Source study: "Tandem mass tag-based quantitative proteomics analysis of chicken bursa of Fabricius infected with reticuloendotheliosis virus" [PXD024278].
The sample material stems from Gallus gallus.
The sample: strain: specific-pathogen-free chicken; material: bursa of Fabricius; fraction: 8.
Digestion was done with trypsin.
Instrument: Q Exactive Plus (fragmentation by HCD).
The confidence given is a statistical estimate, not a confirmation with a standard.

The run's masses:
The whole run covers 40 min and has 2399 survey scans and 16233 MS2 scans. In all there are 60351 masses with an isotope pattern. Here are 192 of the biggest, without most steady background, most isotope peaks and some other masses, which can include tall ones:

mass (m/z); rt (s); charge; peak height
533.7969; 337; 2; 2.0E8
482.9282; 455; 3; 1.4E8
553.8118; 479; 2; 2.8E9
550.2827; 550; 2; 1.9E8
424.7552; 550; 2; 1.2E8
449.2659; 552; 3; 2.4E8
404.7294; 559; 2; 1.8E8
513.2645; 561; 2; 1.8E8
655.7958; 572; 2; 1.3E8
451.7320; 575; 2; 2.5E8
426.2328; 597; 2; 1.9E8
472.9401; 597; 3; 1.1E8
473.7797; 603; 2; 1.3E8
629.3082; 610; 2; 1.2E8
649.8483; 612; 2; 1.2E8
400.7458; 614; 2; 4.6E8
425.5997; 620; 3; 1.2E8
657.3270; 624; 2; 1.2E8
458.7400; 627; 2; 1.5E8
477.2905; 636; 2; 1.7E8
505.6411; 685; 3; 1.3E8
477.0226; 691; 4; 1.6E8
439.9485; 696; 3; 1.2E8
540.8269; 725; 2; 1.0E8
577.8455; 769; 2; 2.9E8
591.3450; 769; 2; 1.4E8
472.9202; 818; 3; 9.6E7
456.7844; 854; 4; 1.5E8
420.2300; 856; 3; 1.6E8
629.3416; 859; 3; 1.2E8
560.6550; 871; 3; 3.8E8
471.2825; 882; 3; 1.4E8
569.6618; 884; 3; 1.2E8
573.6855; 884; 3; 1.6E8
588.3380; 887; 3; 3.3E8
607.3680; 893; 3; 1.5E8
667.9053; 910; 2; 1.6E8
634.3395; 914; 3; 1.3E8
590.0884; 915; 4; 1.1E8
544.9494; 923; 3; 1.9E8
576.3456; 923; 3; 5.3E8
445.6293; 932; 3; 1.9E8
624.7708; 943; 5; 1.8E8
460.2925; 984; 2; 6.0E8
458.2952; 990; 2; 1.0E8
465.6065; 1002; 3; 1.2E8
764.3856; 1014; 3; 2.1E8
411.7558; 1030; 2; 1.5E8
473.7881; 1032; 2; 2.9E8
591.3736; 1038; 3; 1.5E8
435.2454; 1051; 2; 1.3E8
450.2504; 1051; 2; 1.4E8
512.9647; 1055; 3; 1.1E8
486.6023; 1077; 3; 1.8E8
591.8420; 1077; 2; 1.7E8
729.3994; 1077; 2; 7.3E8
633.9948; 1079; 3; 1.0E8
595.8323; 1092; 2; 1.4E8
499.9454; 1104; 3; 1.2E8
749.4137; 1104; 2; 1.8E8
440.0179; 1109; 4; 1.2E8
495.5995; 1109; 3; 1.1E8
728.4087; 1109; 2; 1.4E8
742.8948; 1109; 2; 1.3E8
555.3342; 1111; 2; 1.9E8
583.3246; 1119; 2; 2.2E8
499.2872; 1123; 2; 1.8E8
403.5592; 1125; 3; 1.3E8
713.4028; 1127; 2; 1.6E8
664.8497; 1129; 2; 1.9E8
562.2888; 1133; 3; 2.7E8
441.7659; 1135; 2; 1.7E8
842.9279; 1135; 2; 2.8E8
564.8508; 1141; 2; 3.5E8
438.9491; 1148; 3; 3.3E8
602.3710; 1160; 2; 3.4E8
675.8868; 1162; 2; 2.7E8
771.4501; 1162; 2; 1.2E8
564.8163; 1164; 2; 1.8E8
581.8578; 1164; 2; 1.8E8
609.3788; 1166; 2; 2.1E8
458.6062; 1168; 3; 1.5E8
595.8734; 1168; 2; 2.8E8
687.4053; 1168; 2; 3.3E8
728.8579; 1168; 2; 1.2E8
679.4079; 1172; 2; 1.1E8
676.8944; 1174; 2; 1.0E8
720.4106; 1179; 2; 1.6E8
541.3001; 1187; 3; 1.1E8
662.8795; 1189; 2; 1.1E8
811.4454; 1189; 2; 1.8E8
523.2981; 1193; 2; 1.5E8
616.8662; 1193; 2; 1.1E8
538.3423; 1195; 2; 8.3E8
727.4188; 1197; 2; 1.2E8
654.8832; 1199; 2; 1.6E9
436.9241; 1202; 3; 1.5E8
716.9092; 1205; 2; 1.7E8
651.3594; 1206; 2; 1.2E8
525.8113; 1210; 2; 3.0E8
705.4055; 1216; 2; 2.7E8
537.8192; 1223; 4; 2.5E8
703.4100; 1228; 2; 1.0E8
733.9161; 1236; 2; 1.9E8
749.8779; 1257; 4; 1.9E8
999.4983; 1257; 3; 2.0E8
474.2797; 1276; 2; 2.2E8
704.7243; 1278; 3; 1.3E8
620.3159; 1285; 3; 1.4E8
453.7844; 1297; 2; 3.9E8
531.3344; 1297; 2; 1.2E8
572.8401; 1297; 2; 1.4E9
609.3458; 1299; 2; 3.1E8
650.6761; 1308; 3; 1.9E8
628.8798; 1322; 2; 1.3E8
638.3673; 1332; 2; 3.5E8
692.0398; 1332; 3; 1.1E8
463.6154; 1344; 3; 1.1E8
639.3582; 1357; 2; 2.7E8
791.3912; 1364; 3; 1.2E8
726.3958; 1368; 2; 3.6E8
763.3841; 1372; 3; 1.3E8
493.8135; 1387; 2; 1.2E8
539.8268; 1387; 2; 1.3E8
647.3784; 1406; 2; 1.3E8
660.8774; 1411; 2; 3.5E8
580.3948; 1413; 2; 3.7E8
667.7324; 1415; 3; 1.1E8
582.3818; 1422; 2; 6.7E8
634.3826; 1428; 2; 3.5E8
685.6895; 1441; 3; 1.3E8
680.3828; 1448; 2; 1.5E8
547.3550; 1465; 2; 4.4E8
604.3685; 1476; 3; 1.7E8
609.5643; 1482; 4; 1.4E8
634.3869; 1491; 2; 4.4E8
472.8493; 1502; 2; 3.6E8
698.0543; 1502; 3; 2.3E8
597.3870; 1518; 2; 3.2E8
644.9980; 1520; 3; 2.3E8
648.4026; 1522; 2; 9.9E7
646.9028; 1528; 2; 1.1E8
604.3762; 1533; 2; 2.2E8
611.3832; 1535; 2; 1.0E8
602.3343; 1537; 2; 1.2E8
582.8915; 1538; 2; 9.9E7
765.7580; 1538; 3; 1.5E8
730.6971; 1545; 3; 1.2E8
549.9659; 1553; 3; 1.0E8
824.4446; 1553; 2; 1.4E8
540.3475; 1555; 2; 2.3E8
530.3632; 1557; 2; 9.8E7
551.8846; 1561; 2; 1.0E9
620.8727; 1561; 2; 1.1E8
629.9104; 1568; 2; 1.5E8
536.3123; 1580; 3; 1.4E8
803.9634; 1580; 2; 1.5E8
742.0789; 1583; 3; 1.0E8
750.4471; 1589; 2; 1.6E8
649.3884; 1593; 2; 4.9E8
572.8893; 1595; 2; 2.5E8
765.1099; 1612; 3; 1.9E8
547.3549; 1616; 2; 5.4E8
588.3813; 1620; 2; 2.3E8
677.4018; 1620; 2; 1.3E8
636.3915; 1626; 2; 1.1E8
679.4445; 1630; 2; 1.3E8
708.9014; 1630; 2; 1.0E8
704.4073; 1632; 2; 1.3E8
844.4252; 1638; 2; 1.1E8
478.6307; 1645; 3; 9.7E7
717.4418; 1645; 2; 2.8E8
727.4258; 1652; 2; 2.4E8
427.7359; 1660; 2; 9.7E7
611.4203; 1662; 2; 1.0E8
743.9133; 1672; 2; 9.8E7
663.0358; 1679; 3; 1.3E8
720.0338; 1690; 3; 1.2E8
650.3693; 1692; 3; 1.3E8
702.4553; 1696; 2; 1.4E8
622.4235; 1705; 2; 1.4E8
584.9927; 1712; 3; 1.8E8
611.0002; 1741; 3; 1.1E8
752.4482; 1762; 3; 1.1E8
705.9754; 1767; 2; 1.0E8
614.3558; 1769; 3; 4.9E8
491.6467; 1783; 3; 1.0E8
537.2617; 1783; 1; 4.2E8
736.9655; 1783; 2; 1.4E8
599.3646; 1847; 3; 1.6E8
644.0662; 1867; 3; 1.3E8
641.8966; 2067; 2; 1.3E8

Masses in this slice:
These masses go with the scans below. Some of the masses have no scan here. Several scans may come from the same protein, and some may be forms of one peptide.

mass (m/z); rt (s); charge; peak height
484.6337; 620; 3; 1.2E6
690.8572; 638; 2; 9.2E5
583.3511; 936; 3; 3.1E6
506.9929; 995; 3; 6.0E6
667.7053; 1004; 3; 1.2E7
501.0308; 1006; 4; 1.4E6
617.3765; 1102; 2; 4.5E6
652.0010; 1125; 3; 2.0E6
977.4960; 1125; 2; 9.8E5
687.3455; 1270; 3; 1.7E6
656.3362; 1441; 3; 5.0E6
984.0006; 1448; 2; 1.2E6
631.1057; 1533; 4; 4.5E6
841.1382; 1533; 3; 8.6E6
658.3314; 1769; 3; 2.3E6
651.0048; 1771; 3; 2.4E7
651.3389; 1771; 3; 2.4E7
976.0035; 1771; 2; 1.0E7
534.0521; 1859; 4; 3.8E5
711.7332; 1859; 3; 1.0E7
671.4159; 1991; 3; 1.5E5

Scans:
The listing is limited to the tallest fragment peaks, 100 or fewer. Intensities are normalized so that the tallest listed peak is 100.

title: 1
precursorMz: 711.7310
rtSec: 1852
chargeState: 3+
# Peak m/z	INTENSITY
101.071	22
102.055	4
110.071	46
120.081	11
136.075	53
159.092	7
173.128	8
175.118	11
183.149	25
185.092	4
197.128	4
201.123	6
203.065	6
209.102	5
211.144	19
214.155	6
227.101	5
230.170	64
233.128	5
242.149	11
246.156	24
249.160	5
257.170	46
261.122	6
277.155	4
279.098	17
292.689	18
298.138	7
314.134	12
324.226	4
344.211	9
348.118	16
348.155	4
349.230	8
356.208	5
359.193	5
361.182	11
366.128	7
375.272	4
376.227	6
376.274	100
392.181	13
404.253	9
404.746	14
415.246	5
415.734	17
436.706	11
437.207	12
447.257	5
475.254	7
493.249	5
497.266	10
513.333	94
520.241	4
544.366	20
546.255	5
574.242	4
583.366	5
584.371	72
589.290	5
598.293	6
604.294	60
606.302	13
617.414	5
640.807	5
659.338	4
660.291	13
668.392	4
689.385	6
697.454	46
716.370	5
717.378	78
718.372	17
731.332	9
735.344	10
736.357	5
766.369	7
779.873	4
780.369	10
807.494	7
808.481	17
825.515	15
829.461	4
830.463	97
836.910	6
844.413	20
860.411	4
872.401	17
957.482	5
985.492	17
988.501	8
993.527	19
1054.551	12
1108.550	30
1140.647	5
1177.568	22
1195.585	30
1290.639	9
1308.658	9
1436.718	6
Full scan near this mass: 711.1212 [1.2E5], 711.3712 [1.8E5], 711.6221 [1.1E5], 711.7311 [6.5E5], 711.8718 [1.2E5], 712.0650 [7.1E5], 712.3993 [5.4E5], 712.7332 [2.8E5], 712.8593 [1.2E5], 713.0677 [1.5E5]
Rank 1: [TMT6plex]-NMEILYDSLQLAHK[TMT6plex] - almost certain, 99%
Identified fragments: y1 (376.27), b5 (830.46), y2 (513.33), b4 (717.38), y3 (584.37), whole tag (230.17), b3 (604.29), immonium Y (136.08), y2 2+ (257.17), y4 (697.45), immonium H (110.07), b8 (1195.59), b7 (1108.55), b8-H2O (1177.57), immonium Q (101.07), b6 (993.53), y3 2+ (292.69), y5-NH3 (808.48), YD internal (279.10), YDS-H2O internal (348.12), y5 (825.52), y5-NH3 2+ (404.75), LYD internal (392.18), LQ internal (242.15), b1 (344.21), b9 (1308.66), SL-CO internal (173.13), y4 2+ (349.23), b2 (475.25), YDS internal (366.13), b10 (1436.72), LQ-CO internal (214.16), SL internal (201.12), DS internal (203.07), a4 (689.39), AH internal (209.10), a2 (447.26), y8 (1140.65), LY-CO internal (249.16), LY internal (277.16), immonium E (102.06)

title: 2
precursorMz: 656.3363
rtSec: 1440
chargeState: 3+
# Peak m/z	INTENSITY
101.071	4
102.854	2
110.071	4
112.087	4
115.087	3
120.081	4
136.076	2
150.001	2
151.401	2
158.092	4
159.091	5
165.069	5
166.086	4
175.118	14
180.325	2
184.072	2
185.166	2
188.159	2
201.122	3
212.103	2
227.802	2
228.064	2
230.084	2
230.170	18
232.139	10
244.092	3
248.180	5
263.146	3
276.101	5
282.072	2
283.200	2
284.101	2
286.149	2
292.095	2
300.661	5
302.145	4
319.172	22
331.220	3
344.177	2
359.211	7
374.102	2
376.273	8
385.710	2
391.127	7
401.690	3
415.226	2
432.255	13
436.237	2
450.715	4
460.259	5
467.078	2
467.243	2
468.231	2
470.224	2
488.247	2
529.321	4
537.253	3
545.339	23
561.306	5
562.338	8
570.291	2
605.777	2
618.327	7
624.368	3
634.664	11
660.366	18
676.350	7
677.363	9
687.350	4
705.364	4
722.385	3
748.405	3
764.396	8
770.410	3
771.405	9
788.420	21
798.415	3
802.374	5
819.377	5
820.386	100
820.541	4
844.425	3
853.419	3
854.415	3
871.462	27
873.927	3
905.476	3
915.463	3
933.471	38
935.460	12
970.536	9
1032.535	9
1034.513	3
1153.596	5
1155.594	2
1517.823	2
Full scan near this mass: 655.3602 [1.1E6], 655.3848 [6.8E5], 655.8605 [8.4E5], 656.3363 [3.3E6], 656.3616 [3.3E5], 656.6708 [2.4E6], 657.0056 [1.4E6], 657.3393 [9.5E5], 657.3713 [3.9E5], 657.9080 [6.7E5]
Rank 1: [TMT6plex]-ETTGSDLVM[Oxidation]QDLLSGR - almost certain, 99%
Identified fragments: b6 (820.39), b7 (933.47), y8-CH4SO (871.46), y5 (545.34), y3 (319.17), y7 (788.42), y6 (660.37), whole tag (230.17), y1 (175.12), y4 (432.26), y8 (935.46), y2 (232.14), a5 (677.36), b8 (1032.54), y7-NH3 (771.41), M[Oxidation]QD internal (391.13), b1 (359.21), b4 (618.33), b3 (561.31), M[Oxidation]Q internal (276.10), b2 (460.26), b6-H2O (802.37), immonium Q (101.07), b5 (705.36), b5-H2O (687.35), immonium R-NH3 (112.09), y3-NH3 (302.15), y1-NH3 (158.09), y7-H2O (770.41), a7 (905.48), b7-H2O (915.46), QD internal (244.09), LS internal (201.12), a1 (331.22), y7-H2O 2+ (385.71), y8 2+ (468.23), y8-CH4SO 2+ (436.24), y4-NH3 (415.23)

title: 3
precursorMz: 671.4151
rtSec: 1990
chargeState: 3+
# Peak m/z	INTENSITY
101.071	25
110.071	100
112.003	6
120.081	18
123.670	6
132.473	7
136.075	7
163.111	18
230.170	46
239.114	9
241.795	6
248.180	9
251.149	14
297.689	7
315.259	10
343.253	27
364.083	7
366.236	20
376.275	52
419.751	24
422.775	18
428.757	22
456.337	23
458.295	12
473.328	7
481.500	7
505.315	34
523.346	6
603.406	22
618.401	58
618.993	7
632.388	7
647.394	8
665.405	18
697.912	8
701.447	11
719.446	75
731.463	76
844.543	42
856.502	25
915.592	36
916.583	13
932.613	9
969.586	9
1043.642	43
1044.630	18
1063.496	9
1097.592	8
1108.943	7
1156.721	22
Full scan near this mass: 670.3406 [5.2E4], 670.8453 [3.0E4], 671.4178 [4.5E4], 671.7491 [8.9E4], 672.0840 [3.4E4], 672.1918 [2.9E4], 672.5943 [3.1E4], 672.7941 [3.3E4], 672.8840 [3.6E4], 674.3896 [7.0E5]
Rank 1: [TMT6plex]-LLFQLAQLHTLEK[TMT6plex] - almost certain, 99%
Identified fragments: immonium H (110.07), b4 (731.46), y4 (719.45), y3 (618.40), y1 (376.28), whole tag (230.17), b7 (1043.64), b5 (844.54), b6 (915.59), y2 (505.32), b1 (343.25), y5 (856.50), immonium Q (101.07), y5-H2O 2+ (419.75), b2 (456.34), b3 (603.41), y5 2+ (428.76), b8 (1156.72), precursor-H2O 3+ (665.41), immonium F (120.08), LH internal (251.15), y4-H2O (701.45), a1 (315.26), HT internal (239.11), y6 (969.59), b9 2+ (647.39), b10 2+ (697.91), y9-H2O 2+ (632.39)

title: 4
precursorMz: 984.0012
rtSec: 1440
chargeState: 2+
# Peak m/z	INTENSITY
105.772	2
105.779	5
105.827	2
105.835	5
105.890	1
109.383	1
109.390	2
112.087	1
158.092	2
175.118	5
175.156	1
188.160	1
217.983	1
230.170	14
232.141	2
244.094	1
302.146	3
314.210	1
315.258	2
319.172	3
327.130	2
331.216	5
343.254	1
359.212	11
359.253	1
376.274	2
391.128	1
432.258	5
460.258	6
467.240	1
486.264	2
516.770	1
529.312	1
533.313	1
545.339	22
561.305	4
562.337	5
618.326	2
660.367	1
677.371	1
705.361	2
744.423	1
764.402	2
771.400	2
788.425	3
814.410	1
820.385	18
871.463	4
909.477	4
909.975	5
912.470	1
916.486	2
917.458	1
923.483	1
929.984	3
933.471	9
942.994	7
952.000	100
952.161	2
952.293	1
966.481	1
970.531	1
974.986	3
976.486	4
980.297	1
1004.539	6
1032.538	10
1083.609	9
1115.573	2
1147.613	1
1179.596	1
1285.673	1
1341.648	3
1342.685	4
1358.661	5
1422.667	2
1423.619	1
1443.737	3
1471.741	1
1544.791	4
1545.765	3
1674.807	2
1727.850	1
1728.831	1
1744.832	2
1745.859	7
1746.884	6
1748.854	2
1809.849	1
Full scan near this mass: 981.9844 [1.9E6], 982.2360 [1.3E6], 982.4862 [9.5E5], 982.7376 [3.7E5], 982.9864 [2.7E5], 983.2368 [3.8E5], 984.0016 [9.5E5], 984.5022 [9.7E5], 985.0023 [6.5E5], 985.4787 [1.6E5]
Same neutral mass as scan 2, at another charge and at about the same time. Recurring here: scan 2's b8, y1, y2, y3, y4, y5, y6 and y7.
Rank 1: [TMT6plex]-ETTGSDLVM[Oxidation]QDLLSGR - almost certain, 99%
Identified fragments: precursor-CH4SO 2+ (952.00), y5 (545.34), b6 (820.39), whole tag (230.17), b1 (359.21), b8 (1032.54), y10-CH4SO (1083.61), b7 (933.47), a8 (1004.54), b2 (460.26), a1 (331.22), b11-CH4SO (1358.66), y1 (175.12), y4 (432.26), y15-CH4SO (1544.79), y13-CH4SO (1342.69), b3 (561.31), y8-CH4SO (871.46), y3-NH3 (302.15), y7 (788.43), y3 (319.17), y14-CH4SO (1443.74), precursor-H2O 2+ (974.99), y2 (232.14), b4 (618.33), b9-CH4SO (1115.57), y7-NH3 (771.40), b5 (705.36), y1-NH3 (158.09), b11 (1422.67), y12-CH4SO (1285.67), immonium R-NH3 (112.09), M[Oxidation]QD internal (391.13), y6 (660.37), y10 (1147.61), a3 (533.31), y9-CH4SO (970.53), y8-H2O (917.46), b12-CH4SO (1471.74), a5 (677.37)

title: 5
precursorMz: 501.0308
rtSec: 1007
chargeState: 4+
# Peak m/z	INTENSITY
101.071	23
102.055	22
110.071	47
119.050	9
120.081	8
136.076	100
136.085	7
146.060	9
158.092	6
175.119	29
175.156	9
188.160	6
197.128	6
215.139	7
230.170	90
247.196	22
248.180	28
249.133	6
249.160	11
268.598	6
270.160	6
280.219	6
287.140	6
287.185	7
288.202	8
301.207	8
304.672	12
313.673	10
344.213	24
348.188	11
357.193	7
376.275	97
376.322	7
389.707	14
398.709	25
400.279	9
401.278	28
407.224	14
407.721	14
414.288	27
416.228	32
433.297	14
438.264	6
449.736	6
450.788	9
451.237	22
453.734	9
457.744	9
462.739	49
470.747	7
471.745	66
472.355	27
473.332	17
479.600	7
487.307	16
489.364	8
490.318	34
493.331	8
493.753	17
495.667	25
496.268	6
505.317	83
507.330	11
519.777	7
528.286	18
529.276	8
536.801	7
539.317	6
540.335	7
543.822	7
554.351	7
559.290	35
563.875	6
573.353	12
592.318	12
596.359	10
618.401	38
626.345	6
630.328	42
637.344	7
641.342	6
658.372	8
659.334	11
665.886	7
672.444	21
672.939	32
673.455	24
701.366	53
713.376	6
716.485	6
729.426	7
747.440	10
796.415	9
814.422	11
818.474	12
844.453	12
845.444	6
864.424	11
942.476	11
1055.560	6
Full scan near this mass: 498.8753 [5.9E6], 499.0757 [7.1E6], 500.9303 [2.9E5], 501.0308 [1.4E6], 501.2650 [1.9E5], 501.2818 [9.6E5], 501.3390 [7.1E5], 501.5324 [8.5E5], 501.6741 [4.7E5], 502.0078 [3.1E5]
Rank 1: [TMT6plex]-AHTSSTQLQAELEK[TMT6plex] - almost certain, 99%
Identified fragments: y1 (376.28), whole tag (230.17), y2 (505.32), b7 2+ (471.75), b7-H2O 2+ (462.74), immonium H (110.07), y3 (618.40), b6-H2O 2+ (398.71), immonium Q (101.07), immonium E (102.06), b8 2+ (528.29), y2-H2O (487.31), b6 2+ (407.72), y5 (818.47), b9 2+ (592.32), b4-H2O 2+ (304.67), b7 (942.48), b6 (814.42), b5-H2O 2+ (348.19), y4 (747.44), b4 2+ (313.67), b6-H2O (796.42), b1 (301.21), b8-NH3 2+ (519.78), b5 2+ (357.19), y4-H2O (729.43), b8 (1055.56), b5 (713.38), b2 (438.26), b4 (626.35), b3 2+ (270.16), b3 (539.32)

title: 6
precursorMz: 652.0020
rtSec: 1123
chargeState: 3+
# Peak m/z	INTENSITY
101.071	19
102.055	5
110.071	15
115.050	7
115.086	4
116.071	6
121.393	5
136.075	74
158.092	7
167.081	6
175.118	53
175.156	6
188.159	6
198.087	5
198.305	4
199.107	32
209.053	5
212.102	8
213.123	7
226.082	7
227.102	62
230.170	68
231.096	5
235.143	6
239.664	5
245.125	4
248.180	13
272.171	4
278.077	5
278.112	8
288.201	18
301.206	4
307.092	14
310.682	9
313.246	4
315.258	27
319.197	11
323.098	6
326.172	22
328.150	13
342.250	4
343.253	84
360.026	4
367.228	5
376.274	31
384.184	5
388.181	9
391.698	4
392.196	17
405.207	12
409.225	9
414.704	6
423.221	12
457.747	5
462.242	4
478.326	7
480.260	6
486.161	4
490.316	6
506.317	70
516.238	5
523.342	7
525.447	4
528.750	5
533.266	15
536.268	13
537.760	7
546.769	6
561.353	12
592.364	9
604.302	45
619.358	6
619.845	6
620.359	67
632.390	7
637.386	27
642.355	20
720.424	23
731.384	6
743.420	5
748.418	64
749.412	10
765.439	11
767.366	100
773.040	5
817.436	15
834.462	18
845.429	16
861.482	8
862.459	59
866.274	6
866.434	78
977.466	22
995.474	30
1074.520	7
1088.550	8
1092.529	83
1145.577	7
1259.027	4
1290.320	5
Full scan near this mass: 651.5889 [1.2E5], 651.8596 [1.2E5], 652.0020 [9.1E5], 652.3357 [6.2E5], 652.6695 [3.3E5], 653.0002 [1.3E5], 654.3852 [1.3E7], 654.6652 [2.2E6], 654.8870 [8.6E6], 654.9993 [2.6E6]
Rank 1: [TMT6plex]-IYNQNPEVYAQTER - almost certain, 99%
Identified fragments: y6 (767.37), b1 (343.25), y9 (1092.53), y7 (866.43), immonium Y (136.08), b2 (506.32), whole tag (230.17), b3 (620.36), b4 (748.42), PE internal (227.10), b5 (862.46), y1 (175.12), y5 (604.30), PE-CO internal (199.11), y8 (995.47), a1 (315.26), a4 (720.42), PEV internal (326.17), y8-H2O (977.47), immonium Q (101.07), a5 (834.46), b5-NH3 (845.43), y4 (533.27), y3 (405.21), y3-NH3 (388.18), a3 (592.36), YN internal (278.11), b7 (1088.55), NP internal (212.10), y1-NH3 (158.09), a2 (478.33), y9-H2O (1074.52), y9-H2O 2+ (537.76), y9 2+ (546.77), b4-NH3 (731.38), y4-NH3 (516.24), immonium E (102.06), TE internal (231.10), y6 2+ (384.18)

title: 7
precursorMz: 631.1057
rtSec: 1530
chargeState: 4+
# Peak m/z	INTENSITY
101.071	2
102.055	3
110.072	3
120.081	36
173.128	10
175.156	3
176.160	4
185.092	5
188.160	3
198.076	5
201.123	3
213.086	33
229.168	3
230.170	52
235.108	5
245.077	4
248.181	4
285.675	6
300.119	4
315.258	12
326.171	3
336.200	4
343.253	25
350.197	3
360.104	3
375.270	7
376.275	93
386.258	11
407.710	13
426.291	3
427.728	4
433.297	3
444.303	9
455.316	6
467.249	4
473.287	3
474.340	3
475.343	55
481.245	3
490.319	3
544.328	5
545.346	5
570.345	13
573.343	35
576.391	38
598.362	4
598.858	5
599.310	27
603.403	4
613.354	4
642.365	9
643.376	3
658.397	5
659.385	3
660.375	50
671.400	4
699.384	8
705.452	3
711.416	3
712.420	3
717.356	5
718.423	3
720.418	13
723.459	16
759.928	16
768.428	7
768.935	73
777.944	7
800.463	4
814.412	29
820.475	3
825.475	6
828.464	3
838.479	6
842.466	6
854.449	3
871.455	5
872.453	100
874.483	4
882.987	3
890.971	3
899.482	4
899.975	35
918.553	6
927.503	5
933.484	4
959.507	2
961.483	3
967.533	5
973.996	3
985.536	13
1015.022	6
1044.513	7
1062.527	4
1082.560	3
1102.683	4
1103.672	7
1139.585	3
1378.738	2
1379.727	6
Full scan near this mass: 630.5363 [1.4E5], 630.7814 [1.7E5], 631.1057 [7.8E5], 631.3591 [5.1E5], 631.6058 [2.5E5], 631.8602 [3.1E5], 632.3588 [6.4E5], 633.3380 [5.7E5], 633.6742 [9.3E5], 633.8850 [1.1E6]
Rank 1: [TMT6plex]-ITESPDLPK[TMT6plex]DEDFTVK[TMT6plex] - almost certain, 99%
Identified fragments: b6 (872.45), y1 (376.28), y9 2+ (768.94), y2 (475.34), whole tag (230.17), b4 (660.38), y3 (576.39), immonium F (120.08), b12 2+ (899.98), b3 (573.34), PD internal (213.09), PK[TMT6plex]DED internal (814.41), b1 (343.25), y4 (723.46), y9-H2O 2+ (759.93), PK[TMT6plex]D internal (570.35), b7 (985.54), a1 (315.26), TV-CO internal (173.13), b2 (444.30), b4-H2O (642.37), PK[TMT6plex]DE internal (699.38), b10 2+ (777.94), b14-H2O 2+ (1015.02), PK[TMT6plex] internal (455.32), y10 2+ (825.48), y5 (838.48), b11 2+ (842.47), a3 (545.35), K[TMT6plex]DED internal (717.36), SP internal (185.09), y6 (967.53), SPD internal (300.12), DE internal (245.08), y11-NH3 2+ (874.48), PK[TMT6plex]DEDF internal (961.48), DED internal (360.10), y5-H2O (820.48), PDL internal (326.17), b9-H2O 2+ (711.42), b6-H2O (854.45), b12-H2O 2+ (890.97), y4-H2O (705.45), y11 2+ (882.99), immonium E (102.06), y7 (1082.56), TV internal (201.12), b2-H2O (426.29)

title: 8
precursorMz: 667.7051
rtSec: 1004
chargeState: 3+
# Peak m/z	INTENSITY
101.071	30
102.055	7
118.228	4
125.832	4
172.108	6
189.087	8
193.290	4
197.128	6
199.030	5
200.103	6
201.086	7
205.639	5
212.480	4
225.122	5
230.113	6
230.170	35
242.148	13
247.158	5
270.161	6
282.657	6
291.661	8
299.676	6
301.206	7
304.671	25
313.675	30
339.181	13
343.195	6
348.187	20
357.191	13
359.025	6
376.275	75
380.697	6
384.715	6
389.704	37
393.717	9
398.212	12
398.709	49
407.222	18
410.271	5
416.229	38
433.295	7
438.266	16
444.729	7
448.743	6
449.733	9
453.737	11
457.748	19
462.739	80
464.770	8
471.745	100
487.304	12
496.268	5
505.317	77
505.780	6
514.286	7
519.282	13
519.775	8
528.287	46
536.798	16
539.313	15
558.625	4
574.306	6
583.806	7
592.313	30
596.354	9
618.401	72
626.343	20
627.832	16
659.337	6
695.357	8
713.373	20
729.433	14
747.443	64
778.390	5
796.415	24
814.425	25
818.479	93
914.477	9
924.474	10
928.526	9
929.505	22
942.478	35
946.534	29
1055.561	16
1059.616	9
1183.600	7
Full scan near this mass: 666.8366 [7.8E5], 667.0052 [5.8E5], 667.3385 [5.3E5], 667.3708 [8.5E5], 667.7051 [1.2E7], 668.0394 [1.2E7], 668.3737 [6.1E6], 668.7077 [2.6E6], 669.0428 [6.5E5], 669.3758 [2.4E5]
The same neutral mass as scan 5, in a different charge state and at about the same time. Recurring here: that scan's b8, b8 2+, b9 2+, y1, y2, y3, y4 and y5.
Rank 1: [TMT6plex]-AHTSSTQLQAELEK[TMT6plex] - almost certain, 99%
Identified fragments: b7 2+ (471.75), y5 (818.48), b7-H2O 2+ (462.74), y2 (505.32), y1 (376.28), y3 (618.40), y4 (747.44), b6-H2O 2+ (398.71), b8 2+ (528.29), whole tag (230.17), b7 (942.48), b4 2+ (313.68), b9 2+ (592.31), immonium Q (101.07), y6 (946.53), b4-H2O 2+ (304.67), b6 (814.43), b6-H2O (796.42), y6-NH3 (929.51), b4 (626.34), b5-H2O 2+ (348.19), b5 (713.37), b2 (438.27), b8 (1055.56), b10 2+ (627.83), b3 (539.31), y4-H2O (729.43), QL internal (242.15), b8-H2O 2+ (519.28), b5 2+ (357.19), y2-H2O (487.30), b7-H2O (924.47), y7 (1059.62), y6-H2O (928.53), b8-NH3 2+ (519.78), y6-H2O 2+ (464.77), b5-H2O (695.36), TS internal (189.09), b9-NH3 2+ (583.81), immonium E (102.06), AE internal (201.09), b1 (301.21), QA internal (200.10), TQ internal (230.11), QA-CO internal (172.11), b3 2+ (270.16), TQL internal (343.20), a2 (410.27)

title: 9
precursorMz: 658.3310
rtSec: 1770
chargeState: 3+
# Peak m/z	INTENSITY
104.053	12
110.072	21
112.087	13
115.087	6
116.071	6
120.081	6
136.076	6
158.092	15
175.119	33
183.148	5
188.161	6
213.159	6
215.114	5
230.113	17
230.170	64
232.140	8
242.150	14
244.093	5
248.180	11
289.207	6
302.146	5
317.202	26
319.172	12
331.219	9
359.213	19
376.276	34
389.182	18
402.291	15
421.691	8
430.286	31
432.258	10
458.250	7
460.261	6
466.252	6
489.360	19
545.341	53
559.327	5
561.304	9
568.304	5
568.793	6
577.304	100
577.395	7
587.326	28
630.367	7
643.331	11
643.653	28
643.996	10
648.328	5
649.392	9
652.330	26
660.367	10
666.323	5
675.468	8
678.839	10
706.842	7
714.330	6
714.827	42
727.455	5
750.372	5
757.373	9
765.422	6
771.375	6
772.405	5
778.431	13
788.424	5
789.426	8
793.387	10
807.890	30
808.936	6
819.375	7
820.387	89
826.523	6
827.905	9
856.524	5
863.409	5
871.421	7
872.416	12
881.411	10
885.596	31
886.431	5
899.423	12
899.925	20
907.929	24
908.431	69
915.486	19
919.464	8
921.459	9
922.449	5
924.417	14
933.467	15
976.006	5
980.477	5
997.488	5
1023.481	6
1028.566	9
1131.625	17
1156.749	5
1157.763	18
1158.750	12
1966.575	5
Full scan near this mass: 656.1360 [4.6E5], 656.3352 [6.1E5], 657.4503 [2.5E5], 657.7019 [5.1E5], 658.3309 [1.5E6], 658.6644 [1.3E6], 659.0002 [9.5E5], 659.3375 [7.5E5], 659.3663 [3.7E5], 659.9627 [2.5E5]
Rank 1: unassigned

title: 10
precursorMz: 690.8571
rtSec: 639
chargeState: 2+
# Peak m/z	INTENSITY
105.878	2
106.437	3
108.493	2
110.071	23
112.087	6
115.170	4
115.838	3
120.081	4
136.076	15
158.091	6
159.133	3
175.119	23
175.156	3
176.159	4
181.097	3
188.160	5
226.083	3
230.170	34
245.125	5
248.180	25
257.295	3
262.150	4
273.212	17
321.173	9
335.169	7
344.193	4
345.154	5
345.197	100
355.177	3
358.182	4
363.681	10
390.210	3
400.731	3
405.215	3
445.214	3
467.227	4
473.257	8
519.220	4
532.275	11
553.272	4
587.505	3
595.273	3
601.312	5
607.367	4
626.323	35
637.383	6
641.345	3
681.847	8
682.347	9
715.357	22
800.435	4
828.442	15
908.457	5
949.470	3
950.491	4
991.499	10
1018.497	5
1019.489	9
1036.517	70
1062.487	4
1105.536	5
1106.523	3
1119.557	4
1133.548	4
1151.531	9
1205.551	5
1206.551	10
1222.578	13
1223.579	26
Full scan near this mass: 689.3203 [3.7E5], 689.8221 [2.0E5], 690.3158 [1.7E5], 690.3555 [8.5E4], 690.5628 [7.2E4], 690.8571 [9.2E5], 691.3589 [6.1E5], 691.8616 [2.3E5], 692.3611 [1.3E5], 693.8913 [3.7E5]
Rank 1: [TMT6plex]-N[Deamidated]QQNIYQSR - almost certain, 99%
Identified fragments: b1 (345.20), y8 (1036.52), whole tag (230.17), y1 (175.12), b4 (715.36), b5 (828.44), immonium Y (136.08), b6 (991.50), precursor-NH3 2+ (682.35), y8-NH3 (1019.49), precursor-H2O 2+ (681.85), b2 (473.26), immonium R-NH3 (112.09), y1-NH3 (158.09), y8-H2O (1018.50), y7 (908.46), y2-NH3 (245.13), b3 (601.31), y4 (553.27), y2 (262.15), b7 (1119.56), y3 (390.21), IYQ internal (405.22)

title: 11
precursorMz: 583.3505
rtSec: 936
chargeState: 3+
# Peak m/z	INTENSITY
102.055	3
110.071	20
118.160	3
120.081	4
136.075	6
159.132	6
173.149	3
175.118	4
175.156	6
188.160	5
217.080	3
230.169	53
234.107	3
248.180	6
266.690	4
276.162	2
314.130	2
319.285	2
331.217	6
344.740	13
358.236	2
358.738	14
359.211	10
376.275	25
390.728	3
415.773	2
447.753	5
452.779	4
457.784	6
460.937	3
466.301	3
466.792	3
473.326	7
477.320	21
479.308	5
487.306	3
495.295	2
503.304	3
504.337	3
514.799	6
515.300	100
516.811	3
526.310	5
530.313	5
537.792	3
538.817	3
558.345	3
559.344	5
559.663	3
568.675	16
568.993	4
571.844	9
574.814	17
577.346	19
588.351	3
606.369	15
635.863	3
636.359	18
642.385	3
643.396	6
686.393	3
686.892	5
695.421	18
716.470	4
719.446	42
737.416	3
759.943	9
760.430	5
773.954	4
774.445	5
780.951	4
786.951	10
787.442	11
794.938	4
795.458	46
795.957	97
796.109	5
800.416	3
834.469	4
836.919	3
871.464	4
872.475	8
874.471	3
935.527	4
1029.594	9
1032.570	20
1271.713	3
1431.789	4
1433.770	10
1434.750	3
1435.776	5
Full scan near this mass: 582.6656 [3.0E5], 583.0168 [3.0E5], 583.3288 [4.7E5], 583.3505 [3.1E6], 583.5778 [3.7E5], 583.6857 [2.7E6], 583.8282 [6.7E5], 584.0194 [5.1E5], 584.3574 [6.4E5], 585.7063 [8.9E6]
Rank 1: [TMT6plex]-EK[TMT6plex]PTDLETK[TMT6plex] - almost certain, 99%
Identified fragments: b5 2+ (515.30), whole tag (230.17), y4 (719.45), y1 (376.28), y2 (477.32), y7 (1032.57), precursor-H2O 3+ (577.35), y8 2+ (695.42), b7 2+ (636.36), y3 (606.37), b2 2+ (358.74), b1 (359.21), b5 (1029.59), b6 2+ (571.84), a1 (331.22), b4 2+ (457.78), b8 2+ (686.89), b2 (716.47), y6 (935.53), y5 (834.47), b7 (1271.71), TD internal (217.08), y3-H2O (588.35), immonium E (102.06)

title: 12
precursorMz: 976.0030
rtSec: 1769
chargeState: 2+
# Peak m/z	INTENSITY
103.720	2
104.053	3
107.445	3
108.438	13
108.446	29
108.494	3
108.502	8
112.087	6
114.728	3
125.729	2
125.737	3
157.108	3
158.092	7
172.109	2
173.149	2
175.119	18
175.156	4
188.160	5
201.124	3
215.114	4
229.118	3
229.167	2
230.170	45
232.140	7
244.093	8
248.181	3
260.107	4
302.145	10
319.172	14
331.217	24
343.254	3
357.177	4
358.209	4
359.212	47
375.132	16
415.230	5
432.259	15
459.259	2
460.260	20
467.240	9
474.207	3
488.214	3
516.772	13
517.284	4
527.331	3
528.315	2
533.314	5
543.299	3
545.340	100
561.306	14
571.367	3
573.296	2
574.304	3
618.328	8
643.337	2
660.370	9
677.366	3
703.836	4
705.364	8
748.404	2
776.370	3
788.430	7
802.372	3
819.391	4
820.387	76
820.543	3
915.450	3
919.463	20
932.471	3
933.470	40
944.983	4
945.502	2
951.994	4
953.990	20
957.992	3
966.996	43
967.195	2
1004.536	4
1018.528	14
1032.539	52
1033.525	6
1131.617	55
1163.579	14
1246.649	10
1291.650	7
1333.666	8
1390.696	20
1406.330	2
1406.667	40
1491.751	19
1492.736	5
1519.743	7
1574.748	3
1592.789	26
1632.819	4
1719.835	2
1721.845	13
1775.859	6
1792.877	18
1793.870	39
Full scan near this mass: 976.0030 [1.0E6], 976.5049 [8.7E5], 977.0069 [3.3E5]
Compared with scan 2, this peptide measures about 16.00 Da lighter. Shared peaks include scan 2's b8, y1, y2, y3, y4, y5, y6 and y7. Moved by the same mass: scan 2's y8 to 919.46.
Rank 1: [TMT6plex]-ETTGSDLVMQDLLSGR - almost certain, 99%
Identified fragments: y5 (545.34), b6 (820.39), y10 (1131.62), b8 (1032.54), b1 (359.21), whole tag (230.17), precursor-H2O 2+ (967.00), b11 (1406.67), b7 (933.47), y15 (1592.79), a1 (331.22), y13 (1390.70), b2 (460.26), y8 (919.46), y14 (1491.75), y1 (175.12), MQD internal (375.13), y4 (432.26), b3 (561.31), b9 (1163.58), y3 (319.17), y9 (1018.53), y3-NH3 (302.15), y11 (1246.65), y6 (660.37), y12 (1333.67), QD internal (244.09), b5 (705.36), b4 (618.33), y1-NH3 (158.09), b10 (1291.65), b12 (1519.74), y2 (232.14), y7 (788.43), immonium R-NH3 (112.09), a3 (533.31), y4-NH3 (415.23), b13 (1632.82), y2-NH3 (215.11), MQ internal (260.11), QDL internal (357.18), immonium M (104.05), b3-H2O (543.30), a5 (677.37), DL internal (229.12), y5-H2O (527.33), b7-H2O (915.45), b6-H2O (802.37), LS internal (201.12), y1-H2O (157.11), MQDL internal (488.21), y5-NH3 (528.32), y6-NH3 (643.34)

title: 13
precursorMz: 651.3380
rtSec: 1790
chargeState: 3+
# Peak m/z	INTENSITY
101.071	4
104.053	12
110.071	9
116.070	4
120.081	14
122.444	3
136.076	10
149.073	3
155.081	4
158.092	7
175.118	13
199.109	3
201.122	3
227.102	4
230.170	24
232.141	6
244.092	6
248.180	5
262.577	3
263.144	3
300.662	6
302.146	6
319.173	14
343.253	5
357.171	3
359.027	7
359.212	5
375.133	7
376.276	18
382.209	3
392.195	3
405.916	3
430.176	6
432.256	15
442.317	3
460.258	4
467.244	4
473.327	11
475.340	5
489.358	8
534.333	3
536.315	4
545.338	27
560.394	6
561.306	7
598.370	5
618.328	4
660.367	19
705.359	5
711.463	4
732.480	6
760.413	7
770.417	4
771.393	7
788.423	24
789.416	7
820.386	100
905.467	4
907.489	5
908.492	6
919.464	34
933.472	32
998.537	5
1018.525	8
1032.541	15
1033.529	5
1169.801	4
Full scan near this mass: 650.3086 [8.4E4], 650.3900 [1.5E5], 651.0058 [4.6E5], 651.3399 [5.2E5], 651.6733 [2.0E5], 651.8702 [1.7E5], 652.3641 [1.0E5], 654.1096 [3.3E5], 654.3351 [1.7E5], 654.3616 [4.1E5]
Rank 1: [TMT6plex]-ETTGSDLVMQDLLSGR as its M+1 isotope - almost certain, 99%
Identified fragments: b6 (820.39), y8 (919.46), b7 (933.47), y5 (545.34), whole tag (230.17), y7 (788.42), y6 (660.37), b8 (1032.54), y4 (432.26), y3 (319.17), y1 (175.12), immonium M (104.05), y9 (1018.53), b3 (561.31), MQD internal (375.13), y7-NH3 (771.39), y1-NH3 (158.09), QD internal (244.09), y3-NH3 (302.15), y2 (232.14), b5 (705.36), b1 (359.21), immonium Q (101.07), b2 (460.26), b4 (618.33), y7-H2O (770.42), LS internal (201.12)

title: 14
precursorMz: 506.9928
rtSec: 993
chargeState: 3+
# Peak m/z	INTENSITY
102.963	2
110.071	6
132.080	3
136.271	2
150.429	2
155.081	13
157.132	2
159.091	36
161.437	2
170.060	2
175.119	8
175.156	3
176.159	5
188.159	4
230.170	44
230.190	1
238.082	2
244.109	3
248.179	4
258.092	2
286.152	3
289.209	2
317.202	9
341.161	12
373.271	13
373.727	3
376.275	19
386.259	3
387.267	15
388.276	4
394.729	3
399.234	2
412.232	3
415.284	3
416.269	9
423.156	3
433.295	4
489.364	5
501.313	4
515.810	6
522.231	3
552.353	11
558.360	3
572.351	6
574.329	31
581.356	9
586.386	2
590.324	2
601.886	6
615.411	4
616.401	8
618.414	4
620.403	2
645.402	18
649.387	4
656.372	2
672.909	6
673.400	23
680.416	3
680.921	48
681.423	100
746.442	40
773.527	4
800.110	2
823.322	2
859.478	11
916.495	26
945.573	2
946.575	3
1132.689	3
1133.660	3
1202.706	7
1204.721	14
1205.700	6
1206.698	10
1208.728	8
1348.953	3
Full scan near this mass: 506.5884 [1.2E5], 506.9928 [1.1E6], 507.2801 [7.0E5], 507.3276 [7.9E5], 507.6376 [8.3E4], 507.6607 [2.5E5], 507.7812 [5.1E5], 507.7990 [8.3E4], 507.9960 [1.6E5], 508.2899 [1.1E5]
Rank 1: [TMT6plex]-SVK[TMT6plex]PC[Carbamidomethyl]LK[TMT6plex] - almost certain, 99%
Identified fragments: whole tag (230.17), y4 (746.44), y1 (376.28), b3 2+ (387.27), y5 2+ (552.35), b1 (317.20), b2 (416.27), y6 2+ (601.89), b5 2+ (515.81), b6 2+ (572.35), b3 (773.53), a2 (388.28), y3 (649.39), precursor-NH3 3+ (501.31), y4 2+ (373.73), a1 (289.21)

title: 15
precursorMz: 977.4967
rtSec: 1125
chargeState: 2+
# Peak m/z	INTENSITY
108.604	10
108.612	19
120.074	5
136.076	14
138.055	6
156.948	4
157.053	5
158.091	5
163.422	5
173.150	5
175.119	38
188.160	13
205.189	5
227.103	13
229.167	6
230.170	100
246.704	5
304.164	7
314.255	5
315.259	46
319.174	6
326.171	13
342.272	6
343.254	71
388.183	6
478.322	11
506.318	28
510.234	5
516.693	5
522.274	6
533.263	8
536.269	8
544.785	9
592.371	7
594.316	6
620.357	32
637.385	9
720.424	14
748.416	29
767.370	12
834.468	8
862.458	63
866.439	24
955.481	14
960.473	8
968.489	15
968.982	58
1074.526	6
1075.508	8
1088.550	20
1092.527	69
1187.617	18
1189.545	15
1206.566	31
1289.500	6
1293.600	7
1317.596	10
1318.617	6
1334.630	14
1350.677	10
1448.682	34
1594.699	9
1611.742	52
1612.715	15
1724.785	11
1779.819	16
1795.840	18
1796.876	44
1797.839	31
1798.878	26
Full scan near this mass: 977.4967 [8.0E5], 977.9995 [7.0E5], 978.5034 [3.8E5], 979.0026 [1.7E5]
Same neutral mass as scan 6, in a different charge state and at about the same time. Recurring here: scan 6's b4, b5, b7, y1, y4, y6, y7 and y9.
Rank 1: [TMT6plex]-IYNQNPEVYAQTER - almost certain, 99%
Identified fragments: whole tag (230.17), b1 (343.25), y9 (1092.53), b5 (862.46), precursor-NH3 2+ (968.98), y13 (1611.74), a1 (315.26), y1 (175.12), y12 (1448.68), b3 (620.36), y10 (1206.57), b4 (748.42), b2 (506.32), y7 (866.44), b7 (1088.55), b8 (1187.62), precursor-H2O 2+ (968.49), y10-NH3 (1189.55), y11 (1334.63), a4 (720.42), immonium Y (136.08), PEV internal (326.17), PE internal (227.10), y6 (767.37), a2 (478.32), b9 (1350.68), y11-NH3 (1317.60), y13-NH3 (1594.70), y4 (533.26), a5 (834.47), y9-NH3 (1075.51), a3 (592.37), y2 (304.16), y3-NH3 (388.18), y9-H2O (1074.53), y1-NH3 (158.09)

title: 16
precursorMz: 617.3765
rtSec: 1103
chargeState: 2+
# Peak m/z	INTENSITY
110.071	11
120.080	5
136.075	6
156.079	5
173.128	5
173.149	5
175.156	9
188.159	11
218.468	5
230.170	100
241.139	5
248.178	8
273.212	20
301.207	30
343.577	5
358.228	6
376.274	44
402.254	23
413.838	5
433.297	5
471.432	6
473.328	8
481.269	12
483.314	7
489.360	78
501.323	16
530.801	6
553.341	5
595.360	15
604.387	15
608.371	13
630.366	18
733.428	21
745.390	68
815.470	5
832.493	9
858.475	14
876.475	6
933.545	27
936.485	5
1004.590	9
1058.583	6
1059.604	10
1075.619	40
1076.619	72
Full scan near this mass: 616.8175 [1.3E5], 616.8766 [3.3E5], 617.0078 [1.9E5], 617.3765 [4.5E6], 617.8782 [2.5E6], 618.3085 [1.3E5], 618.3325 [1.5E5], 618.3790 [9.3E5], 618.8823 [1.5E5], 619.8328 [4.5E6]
Rank 1: [TMT6plex]-ATVEDLK[TMT6plex] - almost certain, 99%
Identified fragments: whole tag (230.17), y2 (489.36), b5 (745.39), y1 (376.27), b1 (301.21), y6 (933.55), b2 (402.25), y4 (733.43), a1 (273.21), b4 (630.37), b3 (501.32), y3 (604.39), b6 (858.48), precursor-H2O 2+ (608.37), y5 (832.49), a3 (473.33), b3-H2O (483.31), y5-NH3 (815.47)

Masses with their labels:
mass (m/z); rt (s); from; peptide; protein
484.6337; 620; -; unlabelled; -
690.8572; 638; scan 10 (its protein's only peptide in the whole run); [TMT6plex]-N[Deamidated]QQNIYQSR; PBK (rests on one peptide)
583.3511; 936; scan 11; [TMT6plex]-EK[TMT6plex]PTDLETK[TMT6plex]; NF1
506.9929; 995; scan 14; [TMT6plex]-SVK[TMT6plex]PC[Carbamidomethyl]LK[TMT6plex]; MAU2
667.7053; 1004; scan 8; [TMT6plex]-AHTSSTQLQAELEK[TMT6plex]; SEC23IP
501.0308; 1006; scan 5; [TMT6plex]-AHTSSTQLQAELEK[TMT6plex]; SEC23IP
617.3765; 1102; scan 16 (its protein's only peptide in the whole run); [TMT6plex]-ATVEDLK[TMT6plex]; LUC7L3 (rests on one peptide)
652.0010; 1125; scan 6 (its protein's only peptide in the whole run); [TMT6plex]-IYNQNPEVYAQTER; XYLB (rests on one peptide)
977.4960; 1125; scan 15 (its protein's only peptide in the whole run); [TMT6plex]-IYNQNPEVYAQTER; XYLB (rests on one peptide)
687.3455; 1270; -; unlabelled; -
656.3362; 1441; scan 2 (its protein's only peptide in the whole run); [TMT6plex]-ETTGSDLVM[Oxidation]QDLLSGR; Protein EVI2A (Q5ZK64) (rests on one peptide)
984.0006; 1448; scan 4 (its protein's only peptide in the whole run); [TMT6plex]-ETTGSDLVM[Oxidation]QDLLSGR; Protein EVI2A (Q5ZK64) (rests on one peptide)
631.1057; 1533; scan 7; [TMT6plex]-ITESPDLPK[TMT6plex]DEDFTVK[TMT6plex]; SEC23IP
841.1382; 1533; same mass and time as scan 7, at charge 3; [TMT6plex]-ITESPDLPK[TMT6plex]DEDFTVK[TMT6plex]; SEC23IP
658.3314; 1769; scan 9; unlabelled; -
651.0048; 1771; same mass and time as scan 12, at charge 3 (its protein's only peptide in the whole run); [TMT6plex]-ETTGSDLVMQDLLSGR; Protein EVI2A (Q5ZK64) (rests on one peptide)
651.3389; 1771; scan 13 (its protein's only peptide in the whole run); [TMT6plex]-ETTGSDLVMQDLLSGR as its M+1 isotope; Protein EVI2A (Q5ZK64) (rests on one peptide)
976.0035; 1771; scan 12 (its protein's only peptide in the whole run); [TMT6plex]-ETTGSDLVMQDLLSGR; Protein EVI2A (Q5ZK64) (rests on one peptide)
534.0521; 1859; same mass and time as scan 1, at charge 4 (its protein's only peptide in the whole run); [TMT6plex]-NMEILYDSLQLAHK[TMT6plex]; POLE (rests on one peptide)
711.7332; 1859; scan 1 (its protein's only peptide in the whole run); [TMT6plex]-NMEILYDSLQLAHK[TMT6plex]; POLE (rests on one peptide)
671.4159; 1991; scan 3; [TMT6plex]-LLFQLAQLHTLEK[TMT6plex]; MAU2

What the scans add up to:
- Scans 3 and 14: 2 peptides of MAU2 chromatid cohesion factor homolog (MAU2, A0A8V1AEC9). These scans cover residues 197-209 and 298-304 of its 662 residues.
- Scans 5, 7 and 8: 2 peptides of SEC23-interacting protein (SEC23IP, A0A8V0XG70). These scans cover residues 1008-1021 and 1040-1055 of its 1117 residues.